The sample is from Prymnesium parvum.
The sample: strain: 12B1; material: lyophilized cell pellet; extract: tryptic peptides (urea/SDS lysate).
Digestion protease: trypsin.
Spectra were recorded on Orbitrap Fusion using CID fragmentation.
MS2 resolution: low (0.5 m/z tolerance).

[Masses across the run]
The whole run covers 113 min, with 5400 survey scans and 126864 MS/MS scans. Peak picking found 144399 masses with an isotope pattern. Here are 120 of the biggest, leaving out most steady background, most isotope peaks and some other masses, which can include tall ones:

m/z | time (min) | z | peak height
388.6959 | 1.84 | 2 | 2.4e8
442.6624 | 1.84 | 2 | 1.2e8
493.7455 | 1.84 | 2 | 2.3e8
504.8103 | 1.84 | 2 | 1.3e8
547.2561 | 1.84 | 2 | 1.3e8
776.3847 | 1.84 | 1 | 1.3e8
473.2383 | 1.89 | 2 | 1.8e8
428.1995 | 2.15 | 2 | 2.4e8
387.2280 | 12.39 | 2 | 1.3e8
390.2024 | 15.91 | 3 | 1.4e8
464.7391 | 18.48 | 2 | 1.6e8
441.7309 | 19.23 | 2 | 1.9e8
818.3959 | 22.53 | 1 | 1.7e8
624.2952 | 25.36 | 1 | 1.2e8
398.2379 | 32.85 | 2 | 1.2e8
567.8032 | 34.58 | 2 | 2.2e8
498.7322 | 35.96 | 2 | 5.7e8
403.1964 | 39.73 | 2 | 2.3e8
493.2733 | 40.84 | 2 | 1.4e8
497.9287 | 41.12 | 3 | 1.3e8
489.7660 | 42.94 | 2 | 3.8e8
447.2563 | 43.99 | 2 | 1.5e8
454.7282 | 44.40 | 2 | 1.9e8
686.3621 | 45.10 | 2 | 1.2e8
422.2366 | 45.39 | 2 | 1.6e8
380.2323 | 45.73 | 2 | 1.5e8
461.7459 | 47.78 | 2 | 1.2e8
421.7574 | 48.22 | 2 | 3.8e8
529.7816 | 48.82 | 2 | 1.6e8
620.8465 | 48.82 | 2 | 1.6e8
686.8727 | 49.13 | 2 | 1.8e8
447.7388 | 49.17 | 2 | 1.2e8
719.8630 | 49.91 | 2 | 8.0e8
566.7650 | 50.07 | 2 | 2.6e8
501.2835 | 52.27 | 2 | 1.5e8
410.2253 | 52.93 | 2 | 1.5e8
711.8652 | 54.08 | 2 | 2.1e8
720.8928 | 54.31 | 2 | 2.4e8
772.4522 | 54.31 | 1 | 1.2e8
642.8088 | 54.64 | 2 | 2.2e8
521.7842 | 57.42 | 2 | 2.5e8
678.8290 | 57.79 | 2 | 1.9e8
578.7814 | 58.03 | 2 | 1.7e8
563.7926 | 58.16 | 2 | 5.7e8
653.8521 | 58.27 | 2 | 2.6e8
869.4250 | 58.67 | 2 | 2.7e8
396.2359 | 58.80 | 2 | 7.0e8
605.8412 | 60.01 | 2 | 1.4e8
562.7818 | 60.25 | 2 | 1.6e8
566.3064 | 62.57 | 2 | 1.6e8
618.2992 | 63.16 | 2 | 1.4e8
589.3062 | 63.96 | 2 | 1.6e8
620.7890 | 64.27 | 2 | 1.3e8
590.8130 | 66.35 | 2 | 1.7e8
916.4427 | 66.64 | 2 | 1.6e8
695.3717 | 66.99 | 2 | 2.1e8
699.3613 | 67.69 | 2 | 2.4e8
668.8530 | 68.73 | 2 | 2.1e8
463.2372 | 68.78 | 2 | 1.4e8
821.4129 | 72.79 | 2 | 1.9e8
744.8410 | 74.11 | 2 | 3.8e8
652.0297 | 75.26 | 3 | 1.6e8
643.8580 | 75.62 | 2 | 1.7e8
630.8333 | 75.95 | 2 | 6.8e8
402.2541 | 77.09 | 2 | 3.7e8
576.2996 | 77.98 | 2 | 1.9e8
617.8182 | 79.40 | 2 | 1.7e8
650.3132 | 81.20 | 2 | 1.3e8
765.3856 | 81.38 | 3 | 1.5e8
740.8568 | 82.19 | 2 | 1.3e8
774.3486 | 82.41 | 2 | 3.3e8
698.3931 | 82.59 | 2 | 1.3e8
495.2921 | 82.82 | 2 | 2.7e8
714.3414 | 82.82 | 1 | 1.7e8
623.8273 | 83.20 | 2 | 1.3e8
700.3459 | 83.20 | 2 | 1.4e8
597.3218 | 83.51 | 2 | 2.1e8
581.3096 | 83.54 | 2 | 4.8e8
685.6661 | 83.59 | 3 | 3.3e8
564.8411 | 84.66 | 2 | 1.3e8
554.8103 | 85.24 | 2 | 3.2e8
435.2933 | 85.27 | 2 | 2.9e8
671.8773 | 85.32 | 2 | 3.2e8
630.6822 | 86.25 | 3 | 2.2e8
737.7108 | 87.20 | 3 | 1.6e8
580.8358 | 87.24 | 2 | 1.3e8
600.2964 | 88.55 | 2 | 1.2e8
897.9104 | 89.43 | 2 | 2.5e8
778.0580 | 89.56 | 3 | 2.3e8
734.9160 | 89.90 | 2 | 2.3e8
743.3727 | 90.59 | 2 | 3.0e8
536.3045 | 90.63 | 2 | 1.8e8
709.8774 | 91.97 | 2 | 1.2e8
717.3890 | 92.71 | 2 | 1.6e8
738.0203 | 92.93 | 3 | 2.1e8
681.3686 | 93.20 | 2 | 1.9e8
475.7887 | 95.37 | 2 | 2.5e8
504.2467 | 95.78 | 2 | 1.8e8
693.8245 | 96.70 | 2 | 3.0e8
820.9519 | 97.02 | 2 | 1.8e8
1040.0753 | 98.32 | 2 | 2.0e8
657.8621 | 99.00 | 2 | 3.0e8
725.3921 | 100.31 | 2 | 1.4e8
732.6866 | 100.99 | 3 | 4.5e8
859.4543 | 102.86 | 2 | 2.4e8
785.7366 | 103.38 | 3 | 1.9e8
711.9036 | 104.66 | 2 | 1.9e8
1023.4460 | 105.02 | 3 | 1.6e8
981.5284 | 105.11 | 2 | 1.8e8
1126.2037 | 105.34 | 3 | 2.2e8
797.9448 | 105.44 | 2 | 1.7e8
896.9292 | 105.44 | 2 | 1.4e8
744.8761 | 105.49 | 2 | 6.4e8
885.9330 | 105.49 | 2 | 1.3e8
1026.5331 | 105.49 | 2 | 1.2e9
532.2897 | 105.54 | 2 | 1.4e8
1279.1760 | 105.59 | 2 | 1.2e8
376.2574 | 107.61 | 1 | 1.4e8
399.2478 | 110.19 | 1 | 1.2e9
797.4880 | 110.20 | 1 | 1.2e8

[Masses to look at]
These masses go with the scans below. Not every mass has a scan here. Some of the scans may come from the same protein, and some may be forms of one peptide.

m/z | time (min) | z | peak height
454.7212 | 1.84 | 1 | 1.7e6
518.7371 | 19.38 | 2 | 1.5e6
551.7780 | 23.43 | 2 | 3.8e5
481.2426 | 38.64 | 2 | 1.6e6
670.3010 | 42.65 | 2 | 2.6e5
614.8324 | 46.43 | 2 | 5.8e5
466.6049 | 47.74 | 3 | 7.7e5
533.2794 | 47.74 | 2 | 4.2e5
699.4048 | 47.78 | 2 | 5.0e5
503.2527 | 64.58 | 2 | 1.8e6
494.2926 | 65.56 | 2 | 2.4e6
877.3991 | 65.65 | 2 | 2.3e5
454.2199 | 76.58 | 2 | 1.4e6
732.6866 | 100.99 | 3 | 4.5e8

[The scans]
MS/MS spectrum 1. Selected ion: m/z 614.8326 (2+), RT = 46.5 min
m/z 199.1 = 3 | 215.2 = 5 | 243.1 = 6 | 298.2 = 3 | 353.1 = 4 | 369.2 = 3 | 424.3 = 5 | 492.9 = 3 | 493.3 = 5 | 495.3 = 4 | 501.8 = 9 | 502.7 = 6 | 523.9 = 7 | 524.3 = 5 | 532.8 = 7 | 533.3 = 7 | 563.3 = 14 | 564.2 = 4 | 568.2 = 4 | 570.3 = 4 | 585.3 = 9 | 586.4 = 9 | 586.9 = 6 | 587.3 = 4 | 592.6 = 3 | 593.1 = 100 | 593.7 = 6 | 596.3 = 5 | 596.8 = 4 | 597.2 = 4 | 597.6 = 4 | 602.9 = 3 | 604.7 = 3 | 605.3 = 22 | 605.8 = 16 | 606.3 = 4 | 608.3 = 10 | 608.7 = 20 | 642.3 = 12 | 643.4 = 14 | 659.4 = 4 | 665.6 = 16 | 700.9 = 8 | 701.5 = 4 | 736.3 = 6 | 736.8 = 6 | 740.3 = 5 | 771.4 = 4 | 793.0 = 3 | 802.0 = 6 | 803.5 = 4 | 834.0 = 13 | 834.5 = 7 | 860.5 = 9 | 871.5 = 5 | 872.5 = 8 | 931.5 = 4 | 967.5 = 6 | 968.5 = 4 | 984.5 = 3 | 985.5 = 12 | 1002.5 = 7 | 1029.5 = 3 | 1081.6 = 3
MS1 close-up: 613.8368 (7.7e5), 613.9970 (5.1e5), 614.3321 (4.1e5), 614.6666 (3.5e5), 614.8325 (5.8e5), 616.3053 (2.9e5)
What each peak is: y6 = 659.4; y8 +GS = 803.5; y9 +G = 860.5; y10 +A = 931.5; y11 +A = 1002.5; y11^2+ = 501.8; b3 +LIA = 298.2; b4 +A = 369.2; b7 +GGS = 570.3; y5-17 = 585.3; y6-17 = 642.3; y11-18 = 984.5; y11-17 = 985.5; a2 = 199.1; parent-18^2+ = 605.8
Call: LIAAGGSGANELR 90%
Source protein: Anaphase-promoting complex subunit 4-like WD40 domain-containing protein (AB1Y20_006538, A0AB34J0L4)

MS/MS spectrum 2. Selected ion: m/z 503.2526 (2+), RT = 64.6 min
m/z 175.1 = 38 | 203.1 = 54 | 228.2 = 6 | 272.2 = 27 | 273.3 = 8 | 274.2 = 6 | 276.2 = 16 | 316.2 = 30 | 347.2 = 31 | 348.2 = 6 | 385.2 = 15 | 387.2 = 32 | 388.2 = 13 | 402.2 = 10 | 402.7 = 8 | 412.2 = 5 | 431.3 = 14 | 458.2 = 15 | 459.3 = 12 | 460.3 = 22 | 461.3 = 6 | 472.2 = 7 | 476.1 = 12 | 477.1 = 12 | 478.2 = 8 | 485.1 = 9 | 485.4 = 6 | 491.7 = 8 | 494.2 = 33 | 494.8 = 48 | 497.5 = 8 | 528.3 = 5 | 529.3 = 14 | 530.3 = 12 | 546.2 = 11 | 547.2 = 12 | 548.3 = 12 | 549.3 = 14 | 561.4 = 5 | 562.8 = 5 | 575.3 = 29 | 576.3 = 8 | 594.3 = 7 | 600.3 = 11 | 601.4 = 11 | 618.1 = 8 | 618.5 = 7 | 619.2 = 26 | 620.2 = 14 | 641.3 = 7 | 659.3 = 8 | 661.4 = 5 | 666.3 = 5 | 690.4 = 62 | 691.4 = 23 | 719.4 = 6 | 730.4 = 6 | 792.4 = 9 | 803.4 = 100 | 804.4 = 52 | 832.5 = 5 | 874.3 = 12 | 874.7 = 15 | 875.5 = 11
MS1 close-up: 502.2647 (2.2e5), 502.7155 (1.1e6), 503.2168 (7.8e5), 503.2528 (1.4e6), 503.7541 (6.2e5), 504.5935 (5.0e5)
What each peak is: y2 +TR = 276.2; y3 +A = 347.2; y4 +I = 460.3; y5 +D = 575.3; y6 +D = 690.4; y7 +L = 803.4; y8 +A = 874.3; b2 +MA = 203.1; b3 +L = 316.2; b4 +D = 431.3; b5 +D = 546.2; b6 +I = 659.3; b7 +A = 730.4; b5-18 = 528.3; b6-18 = 641.3; y1 or a2 = 175.1; parent-18^2+ = 494.2; y4 M+1 = 461.3; y5 M+1 = 576.3; y6 M+1 = 691.4; y7 M+1 = 804.4
Call: MALDDIATR 99%
Source protein: V-type proton ATPase subunit a (AB1Y20_016542, A0AB34IBM3)

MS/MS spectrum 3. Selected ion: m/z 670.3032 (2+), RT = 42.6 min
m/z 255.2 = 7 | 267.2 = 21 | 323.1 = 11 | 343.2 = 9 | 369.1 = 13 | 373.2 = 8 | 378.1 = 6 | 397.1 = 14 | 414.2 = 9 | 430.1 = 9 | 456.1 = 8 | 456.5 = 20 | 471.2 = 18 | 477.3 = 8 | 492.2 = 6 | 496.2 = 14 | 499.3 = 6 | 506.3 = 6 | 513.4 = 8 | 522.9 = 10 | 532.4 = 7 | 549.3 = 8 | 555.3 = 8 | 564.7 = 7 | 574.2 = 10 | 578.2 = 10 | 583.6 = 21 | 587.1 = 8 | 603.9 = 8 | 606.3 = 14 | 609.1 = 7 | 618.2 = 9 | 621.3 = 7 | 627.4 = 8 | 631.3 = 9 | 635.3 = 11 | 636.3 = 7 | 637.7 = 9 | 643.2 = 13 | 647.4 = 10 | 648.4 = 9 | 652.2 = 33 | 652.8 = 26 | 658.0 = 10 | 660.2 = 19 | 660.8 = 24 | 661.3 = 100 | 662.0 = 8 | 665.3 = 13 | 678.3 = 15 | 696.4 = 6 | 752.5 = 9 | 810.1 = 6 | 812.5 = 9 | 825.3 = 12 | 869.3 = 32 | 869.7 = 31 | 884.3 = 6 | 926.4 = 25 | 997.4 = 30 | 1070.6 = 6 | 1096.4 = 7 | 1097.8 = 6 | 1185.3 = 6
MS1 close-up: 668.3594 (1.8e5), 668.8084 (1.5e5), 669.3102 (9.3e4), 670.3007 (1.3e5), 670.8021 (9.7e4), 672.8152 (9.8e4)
What each peak is: y5 = 578.2; y6 +S = 665.3; y7 +F = 812.5; y8 +G = 869.3; y9 +Q = 997.4; y9^2+ = 499.3; y10^2+ +M = 564.7; b4 = 343.2; b5 +Q = 471.2; y6-18 or a7 = 647.4; parent-18^2+ = 661.3
Call: GPGMQGFSSSTQR 99%
Source protein: Sperm-tail PG-rich repeat-containing protein 2 (AB1Y20_011279, A0AB34INV1)

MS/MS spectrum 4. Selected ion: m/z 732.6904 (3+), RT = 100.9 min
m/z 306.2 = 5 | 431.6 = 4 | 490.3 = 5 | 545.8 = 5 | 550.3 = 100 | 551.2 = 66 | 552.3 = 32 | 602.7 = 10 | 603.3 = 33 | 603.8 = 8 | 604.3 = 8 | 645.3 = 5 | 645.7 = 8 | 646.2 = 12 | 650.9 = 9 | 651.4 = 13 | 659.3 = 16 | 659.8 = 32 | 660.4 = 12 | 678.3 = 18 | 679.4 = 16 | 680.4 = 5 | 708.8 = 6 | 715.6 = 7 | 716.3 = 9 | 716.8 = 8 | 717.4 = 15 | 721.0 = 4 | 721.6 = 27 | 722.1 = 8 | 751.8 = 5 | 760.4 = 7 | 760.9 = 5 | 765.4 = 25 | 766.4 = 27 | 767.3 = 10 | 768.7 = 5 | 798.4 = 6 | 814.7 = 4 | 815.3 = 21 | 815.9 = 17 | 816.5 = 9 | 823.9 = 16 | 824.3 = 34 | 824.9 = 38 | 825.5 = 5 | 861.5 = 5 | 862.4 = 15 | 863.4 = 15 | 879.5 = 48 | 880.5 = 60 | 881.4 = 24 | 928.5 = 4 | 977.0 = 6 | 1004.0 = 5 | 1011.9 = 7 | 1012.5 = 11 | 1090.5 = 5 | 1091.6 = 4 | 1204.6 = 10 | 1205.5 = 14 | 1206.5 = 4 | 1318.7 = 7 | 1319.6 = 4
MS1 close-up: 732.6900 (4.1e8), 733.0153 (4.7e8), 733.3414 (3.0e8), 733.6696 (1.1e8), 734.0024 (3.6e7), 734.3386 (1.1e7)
What each peak is: y7 = 765.4; y12^2+ = 659.8; y15^2+ +ALQ = 815.3; y18^2+ +C[Carbamidomethyl]C[Carbamidomethyl]G = 1004.0; b7 = 879.5; b12^2+ = 716.3; b7-17 = 862.4; b10^2+ or y11^2+ = 602.7; y12-17^2+ or y12-18^2+ = 650.9; y11 or b10 = 1204.6
Call: [Acetyl]-M[Oxidation]C[Carbamidomethyl]C[Carbamidomethyl]GALQLLVARGDLYAAR 90%
Source protein: Calmodulin-lysine N-methyltransferase (AB1Y20_020130, A0AB34JX78)

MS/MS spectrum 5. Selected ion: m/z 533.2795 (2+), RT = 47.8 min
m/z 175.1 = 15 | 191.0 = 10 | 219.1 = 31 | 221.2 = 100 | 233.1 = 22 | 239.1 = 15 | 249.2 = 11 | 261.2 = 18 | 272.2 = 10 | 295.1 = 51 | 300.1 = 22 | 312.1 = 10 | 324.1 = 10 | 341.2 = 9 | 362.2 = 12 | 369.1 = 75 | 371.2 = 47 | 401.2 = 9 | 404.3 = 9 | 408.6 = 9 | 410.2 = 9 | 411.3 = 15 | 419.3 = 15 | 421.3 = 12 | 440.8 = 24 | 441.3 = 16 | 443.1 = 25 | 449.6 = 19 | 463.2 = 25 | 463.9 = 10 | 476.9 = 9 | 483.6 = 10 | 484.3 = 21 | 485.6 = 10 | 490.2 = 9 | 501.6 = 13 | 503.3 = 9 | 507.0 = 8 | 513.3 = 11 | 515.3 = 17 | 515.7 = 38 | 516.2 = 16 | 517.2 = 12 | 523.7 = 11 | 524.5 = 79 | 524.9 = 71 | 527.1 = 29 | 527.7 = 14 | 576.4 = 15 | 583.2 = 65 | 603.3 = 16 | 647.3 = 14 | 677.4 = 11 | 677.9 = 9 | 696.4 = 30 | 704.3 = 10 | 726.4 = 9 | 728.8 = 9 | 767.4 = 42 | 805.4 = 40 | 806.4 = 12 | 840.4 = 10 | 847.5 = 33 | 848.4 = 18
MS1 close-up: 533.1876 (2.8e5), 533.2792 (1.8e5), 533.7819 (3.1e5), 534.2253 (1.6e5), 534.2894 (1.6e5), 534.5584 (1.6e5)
What each peak is: y3 +SQK = 362.2; y4 +T = 463.2; y5 +L = 576.4; y6 +A = 647.3; y8 +AE = 847.5; b2 +FA = 219.1; b4 +AE = 419.3; b5 +A = 490.2; b6 +L = 603.3; b7 +T = 704.3; b3-18 = 272.2; b4-18 = 401.2; a2 = 191.0; parent-18^2+ = 524.5; y8 M+1 = 848.4
Call: FAAEALTSQK 99%
Source protein: Sperm-tail PG-rich repeat-containing protein 2 (AB1Y20_011279, A0AB34INV1)

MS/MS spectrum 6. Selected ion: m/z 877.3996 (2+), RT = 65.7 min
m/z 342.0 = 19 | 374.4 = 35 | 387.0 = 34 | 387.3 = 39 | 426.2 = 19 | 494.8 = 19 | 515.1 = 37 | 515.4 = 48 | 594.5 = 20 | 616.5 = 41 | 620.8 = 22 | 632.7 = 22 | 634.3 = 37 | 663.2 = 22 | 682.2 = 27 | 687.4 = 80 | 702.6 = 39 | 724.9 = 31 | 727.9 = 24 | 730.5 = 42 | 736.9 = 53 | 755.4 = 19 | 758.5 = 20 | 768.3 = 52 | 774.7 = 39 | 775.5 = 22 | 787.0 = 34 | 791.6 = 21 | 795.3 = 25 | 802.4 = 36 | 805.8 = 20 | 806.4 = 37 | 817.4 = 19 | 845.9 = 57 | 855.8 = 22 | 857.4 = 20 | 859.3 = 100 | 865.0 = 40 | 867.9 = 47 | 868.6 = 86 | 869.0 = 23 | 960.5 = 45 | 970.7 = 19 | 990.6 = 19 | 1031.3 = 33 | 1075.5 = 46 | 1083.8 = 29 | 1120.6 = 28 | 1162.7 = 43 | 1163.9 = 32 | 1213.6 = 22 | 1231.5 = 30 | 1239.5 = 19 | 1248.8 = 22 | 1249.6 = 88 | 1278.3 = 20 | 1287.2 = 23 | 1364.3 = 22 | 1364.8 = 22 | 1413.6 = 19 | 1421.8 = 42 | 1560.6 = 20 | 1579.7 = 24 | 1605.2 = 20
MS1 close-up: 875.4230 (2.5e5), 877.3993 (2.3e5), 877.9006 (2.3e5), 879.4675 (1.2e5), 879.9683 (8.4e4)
What each peak is: y3 +LVR = 387.3; y4 +Q = 515.4; y5 +T = 616.5; y6 +A = 687.4; y7 +A = 758.5; y9 +SD = 960.5; y10 +D = 1075.5; y11 +S = 1162.7; y12 +S = 1249.6; y13 +D = 1364.8; y14 +G = 1421.8; y15^2+ +N = 768.3; b13 = 1239.5; b16 +QLV = 1579.7; parent-18^2+ = 868.6; y11 M+1 = 1163.9
Call: AFNGDSSDSDAATQLVR 99%
Source protein: Prominin (AB1Y20_001226, A0AB34KA98)

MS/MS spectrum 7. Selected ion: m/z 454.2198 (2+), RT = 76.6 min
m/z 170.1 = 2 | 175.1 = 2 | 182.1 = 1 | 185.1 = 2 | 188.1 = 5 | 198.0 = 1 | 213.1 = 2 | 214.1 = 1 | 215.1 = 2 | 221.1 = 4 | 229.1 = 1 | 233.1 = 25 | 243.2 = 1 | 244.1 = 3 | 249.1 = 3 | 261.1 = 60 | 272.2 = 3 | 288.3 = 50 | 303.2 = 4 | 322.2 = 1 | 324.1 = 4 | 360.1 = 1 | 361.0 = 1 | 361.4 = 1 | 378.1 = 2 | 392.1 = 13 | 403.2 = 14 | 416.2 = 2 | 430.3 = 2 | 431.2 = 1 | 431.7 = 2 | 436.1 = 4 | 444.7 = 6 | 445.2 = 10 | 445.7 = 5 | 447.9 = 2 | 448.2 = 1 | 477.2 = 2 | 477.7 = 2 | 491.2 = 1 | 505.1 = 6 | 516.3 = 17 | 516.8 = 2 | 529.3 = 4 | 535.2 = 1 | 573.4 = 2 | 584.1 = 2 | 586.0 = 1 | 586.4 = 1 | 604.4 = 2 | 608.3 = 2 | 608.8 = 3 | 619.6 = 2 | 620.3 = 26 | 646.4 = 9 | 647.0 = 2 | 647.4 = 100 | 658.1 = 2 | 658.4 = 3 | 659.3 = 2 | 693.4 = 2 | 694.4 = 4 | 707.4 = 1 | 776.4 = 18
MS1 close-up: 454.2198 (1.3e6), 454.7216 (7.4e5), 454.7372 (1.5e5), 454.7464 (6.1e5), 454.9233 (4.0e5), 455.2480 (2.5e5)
What each peak is: y1 +R = 175.1; y2 +L = 288.3; y3 +D = 403.2; y4 +L = 516.3; y5 +M = 647.4; y5^2+ = 324.1; y6 +E = 776.4; b2 +ME = 261.1; b3 +M = 392.1; b4 +L = 505.1; b5 +D = 620.3; a2 = 233.1; a4 = 477.2; parent-18^2+ = 445.2
Call: MEMLDLR 99%
Source protein: V-type proton ATPase subunit a (AB1Y20_016542, A0AB34IBM3)

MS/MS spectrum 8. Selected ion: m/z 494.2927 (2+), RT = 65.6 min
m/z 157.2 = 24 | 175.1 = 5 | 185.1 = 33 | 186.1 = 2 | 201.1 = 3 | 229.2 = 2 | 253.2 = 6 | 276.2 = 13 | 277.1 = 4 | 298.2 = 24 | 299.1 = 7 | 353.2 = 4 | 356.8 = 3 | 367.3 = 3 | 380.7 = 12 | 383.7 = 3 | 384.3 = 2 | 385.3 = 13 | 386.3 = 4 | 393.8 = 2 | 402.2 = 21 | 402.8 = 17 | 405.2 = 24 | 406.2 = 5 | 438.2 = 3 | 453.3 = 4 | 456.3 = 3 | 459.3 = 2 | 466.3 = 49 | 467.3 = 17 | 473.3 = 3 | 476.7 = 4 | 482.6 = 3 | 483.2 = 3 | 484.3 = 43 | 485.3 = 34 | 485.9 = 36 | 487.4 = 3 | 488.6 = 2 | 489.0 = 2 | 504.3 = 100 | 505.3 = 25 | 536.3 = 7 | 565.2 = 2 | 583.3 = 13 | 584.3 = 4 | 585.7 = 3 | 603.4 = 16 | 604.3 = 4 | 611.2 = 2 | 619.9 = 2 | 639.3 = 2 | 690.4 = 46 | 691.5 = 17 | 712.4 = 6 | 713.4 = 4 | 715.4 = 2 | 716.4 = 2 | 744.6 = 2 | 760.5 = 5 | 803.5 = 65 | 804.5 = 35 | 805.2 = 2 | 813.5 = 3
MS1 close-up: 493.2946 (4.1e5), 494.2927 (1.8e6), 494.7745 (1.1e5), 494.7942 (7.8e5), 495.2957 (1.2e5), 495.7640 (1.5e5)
What each peak is: y1 +R = 175.1; y2 +T = 276.2; y3 +E = 405.2; y4 +V = 504.3; y5 +V = 603.4; y6 +S = 690.4; y7 +L = 803.5; y7^2+ = 402.2; b2 +AI = 185.1; b3 +L = 298.2; b4 +S = 385.3; b5 +V = 484.3; b6 +V = 583.3; b7 +E = 712.4; b8 +T = 813.5; b4-18 = 367.3; b5-18 = 466.3; a5 = 456.3; a2 or y1-18 = 157.2; b4 M+1 = 386.3; y3 M+1 = 406.2; b5-18 M+1 = 467.3; y4 M+1 = 505.3; b6 M+1 = 584.3; y5 M+1 = 604.3; y6 M+1 = 691.5; b7 M+1 = 713.4; y7 M+1 = 804.5
Call: AILSVVETR 99%
Source protein: V-type proton ATPase subunit a (AB1Y20_016542, A0AB34IBM3)

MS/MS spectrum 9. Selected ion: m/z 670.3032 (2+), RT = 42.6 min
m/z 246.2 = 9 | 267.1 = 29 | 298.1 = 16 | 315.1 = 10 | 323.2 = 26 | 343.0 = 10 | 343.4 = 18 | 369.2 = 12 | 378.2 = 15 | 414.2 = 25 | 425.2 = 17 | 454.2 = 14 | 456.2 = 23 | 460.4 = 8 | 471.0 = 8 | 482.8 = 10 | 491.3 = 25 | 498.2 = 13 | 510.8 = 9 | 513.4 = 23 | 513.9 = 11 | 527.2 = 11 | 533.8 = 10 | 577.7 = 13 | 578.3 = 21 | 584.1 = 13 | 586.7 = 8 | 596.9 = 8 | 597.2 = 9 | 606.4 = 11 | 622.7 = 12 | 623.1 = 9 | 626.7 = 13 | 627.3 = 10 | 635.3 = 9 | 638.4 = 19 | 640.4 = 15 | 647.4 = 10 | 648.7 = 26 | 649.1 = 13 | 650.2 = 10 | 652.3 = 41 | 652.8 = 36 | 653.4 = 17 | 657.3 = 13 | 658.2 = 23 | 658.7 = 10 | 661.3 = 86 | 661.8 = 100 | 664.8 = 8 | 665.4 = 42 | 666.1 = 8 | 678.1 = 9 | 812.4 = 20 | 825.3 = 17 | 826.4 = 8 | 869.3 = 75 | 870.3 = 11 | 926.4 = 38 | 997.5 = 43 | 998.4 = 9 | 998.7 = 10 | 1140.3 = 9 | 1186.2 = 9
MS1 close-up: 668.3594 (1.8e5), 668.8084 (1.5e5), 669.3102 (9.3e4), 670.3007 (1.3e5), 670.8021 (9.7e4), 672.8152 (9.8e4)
Same precursor as scan 3 and at about the same time. The peaks in common include that scan's b4, b5, y5, y6, y7, y8 and y9.
What each peak is: y4 = 491.3; y5 +S = 578.3; y6 +S = 665.4; y7 +F = 812.4; y8 +G = 869.3; y9 +Q = 997.5; b4 = 343.0; b5 +Q = 471.0; b5-17 = 454.2; b7-18 = 657.3; b7-17 = 658.2; a4 = 315.1; y6-18 or a7 = 647.4; parent-18^2+ = 661.3; y8 M+1 = 870.3; y9 M+1 = 998.4
Call: GPGMQGFSSSTQR 99%
Source protein: Sperm-tail PG-rich repeat-containing protein 2 (AB1Y20_011279, A0AB34INV1)

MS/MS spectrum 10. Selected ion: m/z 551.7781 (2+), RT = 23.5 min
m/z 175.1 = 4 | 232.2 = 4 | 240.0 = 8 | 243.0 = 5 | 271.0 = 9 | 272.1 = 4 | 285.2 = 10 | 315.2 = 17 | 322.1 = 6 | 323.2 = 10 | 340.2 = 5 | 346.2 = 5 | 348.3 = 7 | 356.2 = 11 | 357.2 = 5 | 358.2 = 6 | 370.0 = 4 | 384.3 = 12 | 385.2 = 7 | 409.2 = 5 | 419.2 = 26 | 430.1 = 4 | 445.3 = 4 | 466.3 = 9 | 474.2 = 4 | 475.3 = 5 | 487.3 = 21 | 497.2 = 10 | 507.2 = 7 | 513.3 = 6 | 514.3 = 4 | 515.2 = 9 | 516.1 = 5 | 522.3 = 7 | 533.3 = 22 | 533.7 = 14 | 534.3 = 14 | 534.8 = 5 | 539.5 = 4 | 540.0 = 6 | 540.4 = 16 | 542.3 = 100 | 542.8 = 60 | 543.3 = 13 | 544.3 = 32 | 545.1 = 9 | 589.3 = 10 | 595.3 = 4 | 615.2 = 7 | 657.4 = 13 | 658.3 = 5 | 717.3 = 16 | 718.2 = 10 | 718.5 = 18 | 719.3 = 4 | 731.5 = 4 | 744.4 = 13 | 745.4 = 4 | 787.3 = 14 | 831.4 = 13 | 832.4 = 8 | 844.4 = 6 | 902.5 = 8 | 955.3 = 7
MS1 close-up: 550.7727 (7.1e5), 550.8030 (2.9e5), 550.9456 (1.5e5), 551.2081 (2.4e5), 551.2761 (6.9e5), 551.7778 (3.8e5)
What each peak is: y3 +PAK = 315.2; y4 +D = 430.1; y5 +G = 487.3; y6 +G = 544.3; y7 +I = 657.4; y8 +S = 744.4; y9 +S = 831.4; y10 +A = 902.5; b4 = 271.0; b5 +S = 358.2; b6 +S = 445.3; b8 +IG = 615.2; b10 +GD = 787.3; b5-18 = 340.2; parent-18^2+ = 542.3; y6 M+1 = 545.1; y7 M+1 = 658.3; y8 M+1 = 745.4; y9 M+1 = 832.4
Call: AGAASSIGGDPAK at M+1 99%
Source protein: Anaphase-promoting complex subunit 4-like WD40 domain-containing protein (AB1Y20_006538, A0AB34J0L4)

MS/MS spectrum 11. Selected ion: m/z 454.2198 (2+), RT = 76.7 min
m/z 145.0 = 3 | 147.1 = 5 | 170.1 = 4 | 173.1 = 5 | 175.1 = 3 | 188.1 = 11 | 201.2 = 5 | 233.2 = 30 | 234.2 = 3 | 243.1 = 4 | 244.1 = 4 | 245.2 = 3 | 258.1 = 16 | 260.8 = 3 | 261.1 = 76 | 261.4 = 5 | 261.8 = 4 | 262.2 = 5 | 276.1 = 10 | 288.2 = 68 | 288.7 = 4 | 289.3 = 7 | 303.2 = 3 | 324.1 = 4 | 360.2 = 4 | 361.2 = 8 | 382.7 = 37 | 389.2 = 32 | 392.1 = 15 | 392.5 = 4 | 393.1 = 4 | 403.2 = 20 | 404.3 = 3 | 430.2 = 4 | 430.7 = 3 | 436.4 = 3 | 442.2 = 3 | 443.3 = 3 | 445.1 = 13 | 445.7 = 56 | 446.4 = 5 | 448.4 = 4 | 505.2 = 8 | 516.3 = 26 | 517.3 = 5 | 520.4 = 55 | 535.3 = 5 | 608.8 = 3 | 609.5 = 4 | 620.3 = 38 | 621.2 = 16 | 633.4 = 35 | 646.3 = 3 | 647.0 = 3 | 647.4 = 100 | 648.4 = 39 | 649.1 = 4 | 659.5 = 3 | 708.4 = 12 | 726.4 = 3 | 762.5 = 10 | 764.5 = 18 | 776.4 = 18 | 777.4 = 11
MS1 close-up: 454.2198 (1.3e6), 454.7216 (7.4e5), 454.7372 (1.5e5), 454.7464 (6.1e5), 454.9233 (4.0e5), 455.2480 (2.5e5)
The same precursor as scan 7 and at about the same time. Shared peaks include that scan's b4, b5, y1, y2, y3, y4, y5 and y6.
What each peak is: y1 +R = 175.1; y2 +L = 288.2; y3 +D = 403.2; y4 +L = 516.3; y5 +M = 647.4; y6 +E = 776.4; y6^2+ = 389.2; b2 +ME = 261.1; b3 +M = 392.1; b4 +L = 505.2; b5 +D = 620.3; b2-18 = 243.1; a2 = 233.2; parent-18^2+ = 445.1; y3 M+1 = 404.3; y4 M+1 = 517.3; b5 M+1 = 621.2; y5 M+1 = 648.4; y6 M+1 = 777.4
Call: MEMLDLR 99%
Source protein: V-type proton ATPase subunit a (AB1Y20_016542, A0AB34IBM3)

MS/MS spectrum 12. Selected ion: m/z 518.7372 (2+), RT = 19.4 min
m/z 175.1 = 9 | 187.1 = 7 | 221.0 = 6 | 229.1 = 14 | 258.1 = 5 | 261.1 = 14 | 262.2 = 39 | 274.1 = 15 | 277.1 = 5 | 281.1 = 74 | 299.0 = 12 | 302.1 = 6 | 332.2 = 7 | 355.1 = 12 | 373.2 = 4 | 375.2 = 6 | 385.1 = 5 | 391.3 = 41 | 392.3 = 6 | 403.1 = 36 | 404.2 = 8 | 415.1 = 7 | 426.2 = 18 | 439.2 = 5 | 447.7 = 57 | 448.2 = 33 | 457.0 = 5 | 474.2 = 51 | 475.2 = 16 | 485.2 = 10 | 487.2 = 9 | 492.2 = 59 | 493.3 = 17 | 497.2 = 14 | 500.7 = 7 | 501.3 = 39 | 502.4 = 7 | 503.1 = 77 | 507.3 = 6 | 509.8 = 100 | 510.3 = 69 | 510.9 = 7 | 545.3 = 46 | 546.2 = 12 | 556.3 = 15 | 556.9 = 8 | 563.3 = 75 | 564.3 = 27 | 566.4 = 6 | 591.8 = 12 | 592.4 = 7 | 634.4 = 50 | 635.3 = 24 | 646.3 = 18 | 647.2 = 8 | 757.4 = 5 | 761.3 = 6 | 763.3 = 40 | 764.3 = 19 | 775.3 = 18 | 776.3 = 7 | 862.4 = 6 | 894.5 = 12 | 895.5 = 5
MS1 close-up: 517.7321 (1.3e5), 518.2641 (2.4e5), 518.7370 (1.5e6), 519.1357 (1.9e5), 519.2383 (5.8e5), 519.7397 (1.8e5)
What each peak is: y1 +R = 175.1; y2 +S = 262.2; y3 +E = 391.3; y4 +T = 492.2; y5 +A = 563.3; y6 +A = 634.4; y7 +E = 763.3; y8 +M = 894.5; y8^2+ = 447.7; b3 +AAM = 274.1; b4 +E = 403.1; b5 +A = 474.2; b6 +A = 545.3; b7 +T = 646.3; b8 +E = 775.3; b9 +S = 862.4; b4-18 = 385.1; b8-18 = 757.4; a4 = 375.2; parent-18^2+ = 509.8; y3 M+1 = 392.3; b4 M+1 = 404.2; y4 M+1 = 493.3; y5 M+1 = 564.3; y6 M+1 = 635.3; b7 M+1 = 647.2; y7 M+1 = 764.3; b8 M+1 = 776.3; y8 M+1 = 895.5
Call: AAMEAATESR 99%
Source protein: Inositol phosphatase domain-containing protein (AB1Y20_013382, A0AB34IIJ2)

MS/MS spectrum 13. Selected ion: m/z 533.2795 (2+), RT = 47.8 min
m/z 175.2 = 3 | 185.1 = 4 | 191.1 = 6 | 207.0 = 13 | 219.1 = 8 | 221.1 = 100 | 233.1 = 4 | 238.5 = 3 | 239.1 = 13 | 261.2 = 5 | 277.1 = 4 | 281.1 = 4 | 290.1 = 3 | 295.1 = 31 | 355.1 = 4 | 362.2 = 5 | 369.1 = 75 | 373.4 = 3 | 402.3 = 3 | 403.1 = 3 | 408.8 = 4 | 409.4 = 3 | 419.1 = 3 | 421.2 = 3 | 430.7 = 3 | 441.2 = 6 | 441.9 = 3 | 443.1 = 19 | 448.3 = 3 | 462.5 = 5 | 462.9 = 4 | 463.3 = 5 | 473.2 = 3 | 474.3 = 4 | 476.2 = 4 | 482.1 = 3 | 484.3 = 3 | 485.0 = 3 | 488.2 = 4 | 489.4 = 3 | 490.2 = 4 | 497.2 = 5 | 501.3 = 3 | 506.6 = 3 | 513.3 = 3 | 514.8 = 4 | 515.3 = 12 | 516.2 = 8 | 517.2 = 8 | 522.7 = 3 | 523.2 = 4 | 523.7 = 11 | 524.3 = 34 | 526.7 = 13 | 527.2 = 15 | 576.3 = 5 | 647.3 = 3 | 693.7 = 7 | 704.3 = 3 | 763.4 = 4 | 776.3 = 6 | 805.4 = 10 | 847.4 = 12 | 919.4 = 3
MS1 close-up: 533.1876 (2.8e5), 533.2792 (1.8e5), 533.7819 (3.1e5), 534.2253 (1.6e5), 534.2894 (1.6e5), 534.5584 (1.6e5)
The same precursor as scan 5 and at about the same time. The peaks in common include scan 5's b4, b5, b7, y3, y4, y5, y6 and y8.
What each peak is: y3 +SQK = 362.2; y4 +T = 463.3; y5 +L = 576.3; y6 +A = 647.3; y7 +E = 776.3; y8 +A = 847.4; b2 +FA = 219.1; b3 +A = 290.1; b4 +E = 419.1; b5 +A = 490.2; b7 +LT = 704.3; b9 +SQ = 919.4; a2 = 191.1; a8 = 763.4; parent-18^2+ = 524.3
Call: FAAEALTSQK 90%
Source protein: Sperm-tail PG-rich repeat-containing protein 2 (AB1Y20_011279, A0AB34INV1)

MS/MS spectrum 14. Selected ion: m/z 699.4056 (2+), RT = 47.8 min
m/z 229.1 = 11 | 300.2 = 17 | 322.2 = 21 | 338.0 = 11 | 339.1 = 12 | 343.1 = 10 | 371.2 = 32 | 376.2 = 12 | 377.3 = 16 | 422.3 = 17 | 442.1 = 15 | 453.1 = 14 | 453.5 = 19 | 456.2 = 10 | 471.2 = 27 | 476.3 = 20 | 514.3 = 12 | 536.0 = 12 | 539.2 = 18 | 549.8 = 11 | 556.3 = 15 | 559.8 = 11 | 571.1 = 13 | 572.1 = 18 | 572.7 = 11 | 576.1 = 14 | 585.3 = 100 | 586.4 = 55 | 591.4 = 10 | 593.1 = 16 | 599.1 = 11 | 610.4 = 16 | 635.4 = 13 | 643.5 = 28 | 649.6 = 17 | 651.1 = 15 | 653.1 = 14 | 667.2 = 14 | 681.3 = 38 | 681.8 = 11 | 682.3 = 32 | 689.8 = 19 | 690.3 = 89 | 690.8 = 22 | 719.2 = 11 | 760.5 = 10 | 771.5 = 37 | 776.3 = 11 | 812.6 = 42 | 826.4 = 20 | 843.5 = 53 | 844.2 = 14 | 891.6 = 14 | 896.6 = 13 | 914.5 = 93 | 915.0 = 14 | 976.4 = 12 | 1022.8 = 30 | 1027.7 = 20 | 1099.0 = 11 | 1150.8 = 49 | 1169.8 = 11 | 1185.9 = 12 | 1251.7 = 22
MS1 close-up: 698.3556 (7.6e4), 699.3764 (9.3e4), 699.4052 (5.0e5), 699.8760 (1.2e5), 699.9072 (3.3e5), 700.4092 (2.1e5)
What each peak is: y3 +QTK = 376.2; y7 = 843.5; y7^2+ = 422.3; y8 +A = 914.5; y9 +I = 1027.7; y10^2+ +A = 549.8; y11 +A = 1169.8; y11^2+ = 585.3; b2 +ID = 229.1; b3 +A = 300.2; b4 +A = 371.2; b8 = 812.6; b11 +PIQ = 1150.8; b12 +T = 1251.7; y4-18 = 471.2; y8-18 = 896.6; b9-18 = 891.6; a4 = 343.1; a5 = 456.2; parent-18^2+ = 690.3
Call: IDAAIATRPIQTK 99%
Source protein: VTT domain-containing protein (AB1Y20_022691, A0AB34JKC0)

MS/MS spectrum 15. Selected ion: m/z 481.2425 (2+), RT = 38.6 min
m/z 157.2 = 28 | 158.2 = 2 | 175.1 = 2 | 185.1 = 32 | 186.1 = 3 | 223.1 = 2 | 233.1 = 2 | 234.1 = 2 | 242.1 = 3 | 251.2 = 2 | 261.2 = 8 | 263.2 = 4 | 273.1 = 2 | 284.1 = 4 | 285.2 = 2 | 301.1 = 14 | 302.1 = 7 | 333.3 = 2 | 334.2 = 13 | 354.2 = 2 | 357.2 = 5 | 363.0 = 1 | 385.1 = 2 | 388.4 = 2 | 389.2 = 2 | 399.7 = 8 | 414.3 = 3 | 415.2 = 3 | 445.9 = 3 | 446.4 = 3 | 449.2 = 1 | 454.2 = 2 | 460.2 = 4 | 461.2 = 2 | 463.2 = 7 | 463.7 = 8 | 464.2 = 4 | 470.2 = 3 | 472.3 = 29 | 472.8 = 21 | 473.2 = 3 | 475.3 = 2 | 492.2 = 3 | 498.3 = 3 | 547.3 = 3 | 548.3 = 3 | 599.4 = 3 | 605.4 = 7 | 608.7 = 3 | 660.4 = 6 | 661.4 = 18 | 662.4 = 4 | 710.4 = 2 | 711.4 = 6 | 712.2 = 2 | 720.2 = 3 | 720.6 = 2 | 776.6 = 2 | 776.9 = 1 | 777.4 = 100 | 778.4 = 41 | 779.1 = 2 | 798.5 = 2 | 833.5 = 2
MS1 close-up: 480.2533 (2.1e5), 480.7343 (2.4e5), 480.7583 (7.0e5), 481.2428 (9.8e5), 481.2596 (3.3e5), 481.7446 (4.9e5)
What each peak is: y4 = 492.2; y5 +L = 605.4; y6 +D = 720.2; y7 +G = 777.4; b2 +AI = 185.1; b3 +G = 242.1; b4 +D = 357.2; b5 +L = 470.2; b6 +E = 599.4; a2 = 157.2; parent-18^2+ = 472.3; y7 M+1 = 778.4
Call: AIGDLESEK 98%
Source protein: VTT domain-containing protein (AB1Y20_022691, A0AB34JKC0)

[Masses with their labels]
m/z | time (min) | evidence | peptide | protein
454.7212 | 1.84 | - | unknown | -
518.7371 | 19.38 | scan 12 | AAMEAATESR | Inositol phosphatase domain-containing protein (A0AB34IIJ2)
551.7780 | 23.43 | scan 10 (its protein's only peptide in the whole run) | AGAASSIGGDPAK at M+1 | Anaphase-promoting complex subunit 4-like WD40 domain-containing protein (A0AB34J0L4) (rests on one peptide)
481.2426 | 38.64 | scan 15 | AIGDLESEK | VTT domain-containing protein (A0AB34JKC0)
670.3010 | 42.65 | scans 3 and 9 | GPGMQGFSSSTQR | Sperm-tail PG-rich repeat-containing protein 2 (A0AB34INV1)
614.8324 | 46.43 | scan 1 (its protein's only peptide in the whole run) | LIAAGGSGANELR | Anaphase-promoting complex subunit 4-like WD40 domain-containing protein (A0AB34J0L4) (rests on one peptide)
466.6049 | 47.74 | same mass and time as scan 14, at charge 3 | IDAAIATRPIQTK | VTT domain-containing protein (A0AB34JKC0)
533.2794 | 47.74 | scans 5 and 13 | FAAEALTSQK | Sperm-tail PG-rich repeat-containing protein 2 (A0AB34INV1)
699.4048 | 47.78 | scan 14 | IDAAIATRPIQTK | VTT domain-containing protein (A0AB34JKC0)
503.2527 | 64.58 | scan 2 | MALDDIATR | V-type proton ATPase subunit a (A0AB34IBM3)
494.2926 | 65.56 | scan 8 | AILSVVETR | V-type proton ATPase subunit a (A0AB34IBM3)
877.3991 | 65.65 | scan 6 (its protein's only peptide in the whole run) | AFNGDSSDSDAATQLVR | Prominin (A0AB34KA98) (rests on one peptide)
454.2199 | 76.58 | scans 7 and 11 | MEMLDLR | V-type proton ATPase subunit a (A0AB34IBM3)
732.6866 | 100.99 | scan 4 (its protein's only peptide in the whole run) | [Acetyl]-M[Oxidation]C[Carbamidomethyl]C[Carbamidomethyl]GALQLLVARGDLYAAR | Calmodulin-lysine N-methyltransferase (A0AB34JX78) (rests on one peptide)

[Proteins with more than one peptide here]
- Scans 1 and 10: 2 peptides of Anaphase-promoting complex subunit 4-like WD40 domain-containing protein (AB1Y20_006538, A0AB34J0L4). These scans cover residues 59-71 and 358-370 of its 455 residues.
- Scans 2, 7, 8 and 11: 3 peptides of V-type proton ATPase subunit a (AB1Y20_016542, A0AB34IBM3). These scans cover residues 264-270, 336-344 and 351-359 of its 812 residues.
- Scans 3, 5, 9 and 13: 2 peptides of Sperm-tail PG-rich repeat-containing protein 2 (AB1Y20_011279, A0AB34INV1). These scans cover residues 336-348 and 487-496 of its 572 residues.
- Scans 14 and 15: 2 peptides of VTT domain-containing protein (AB1Y20_022691, A0AB34JKC0). These scans cover residues 211-223 and 323-331 of its 339 residues.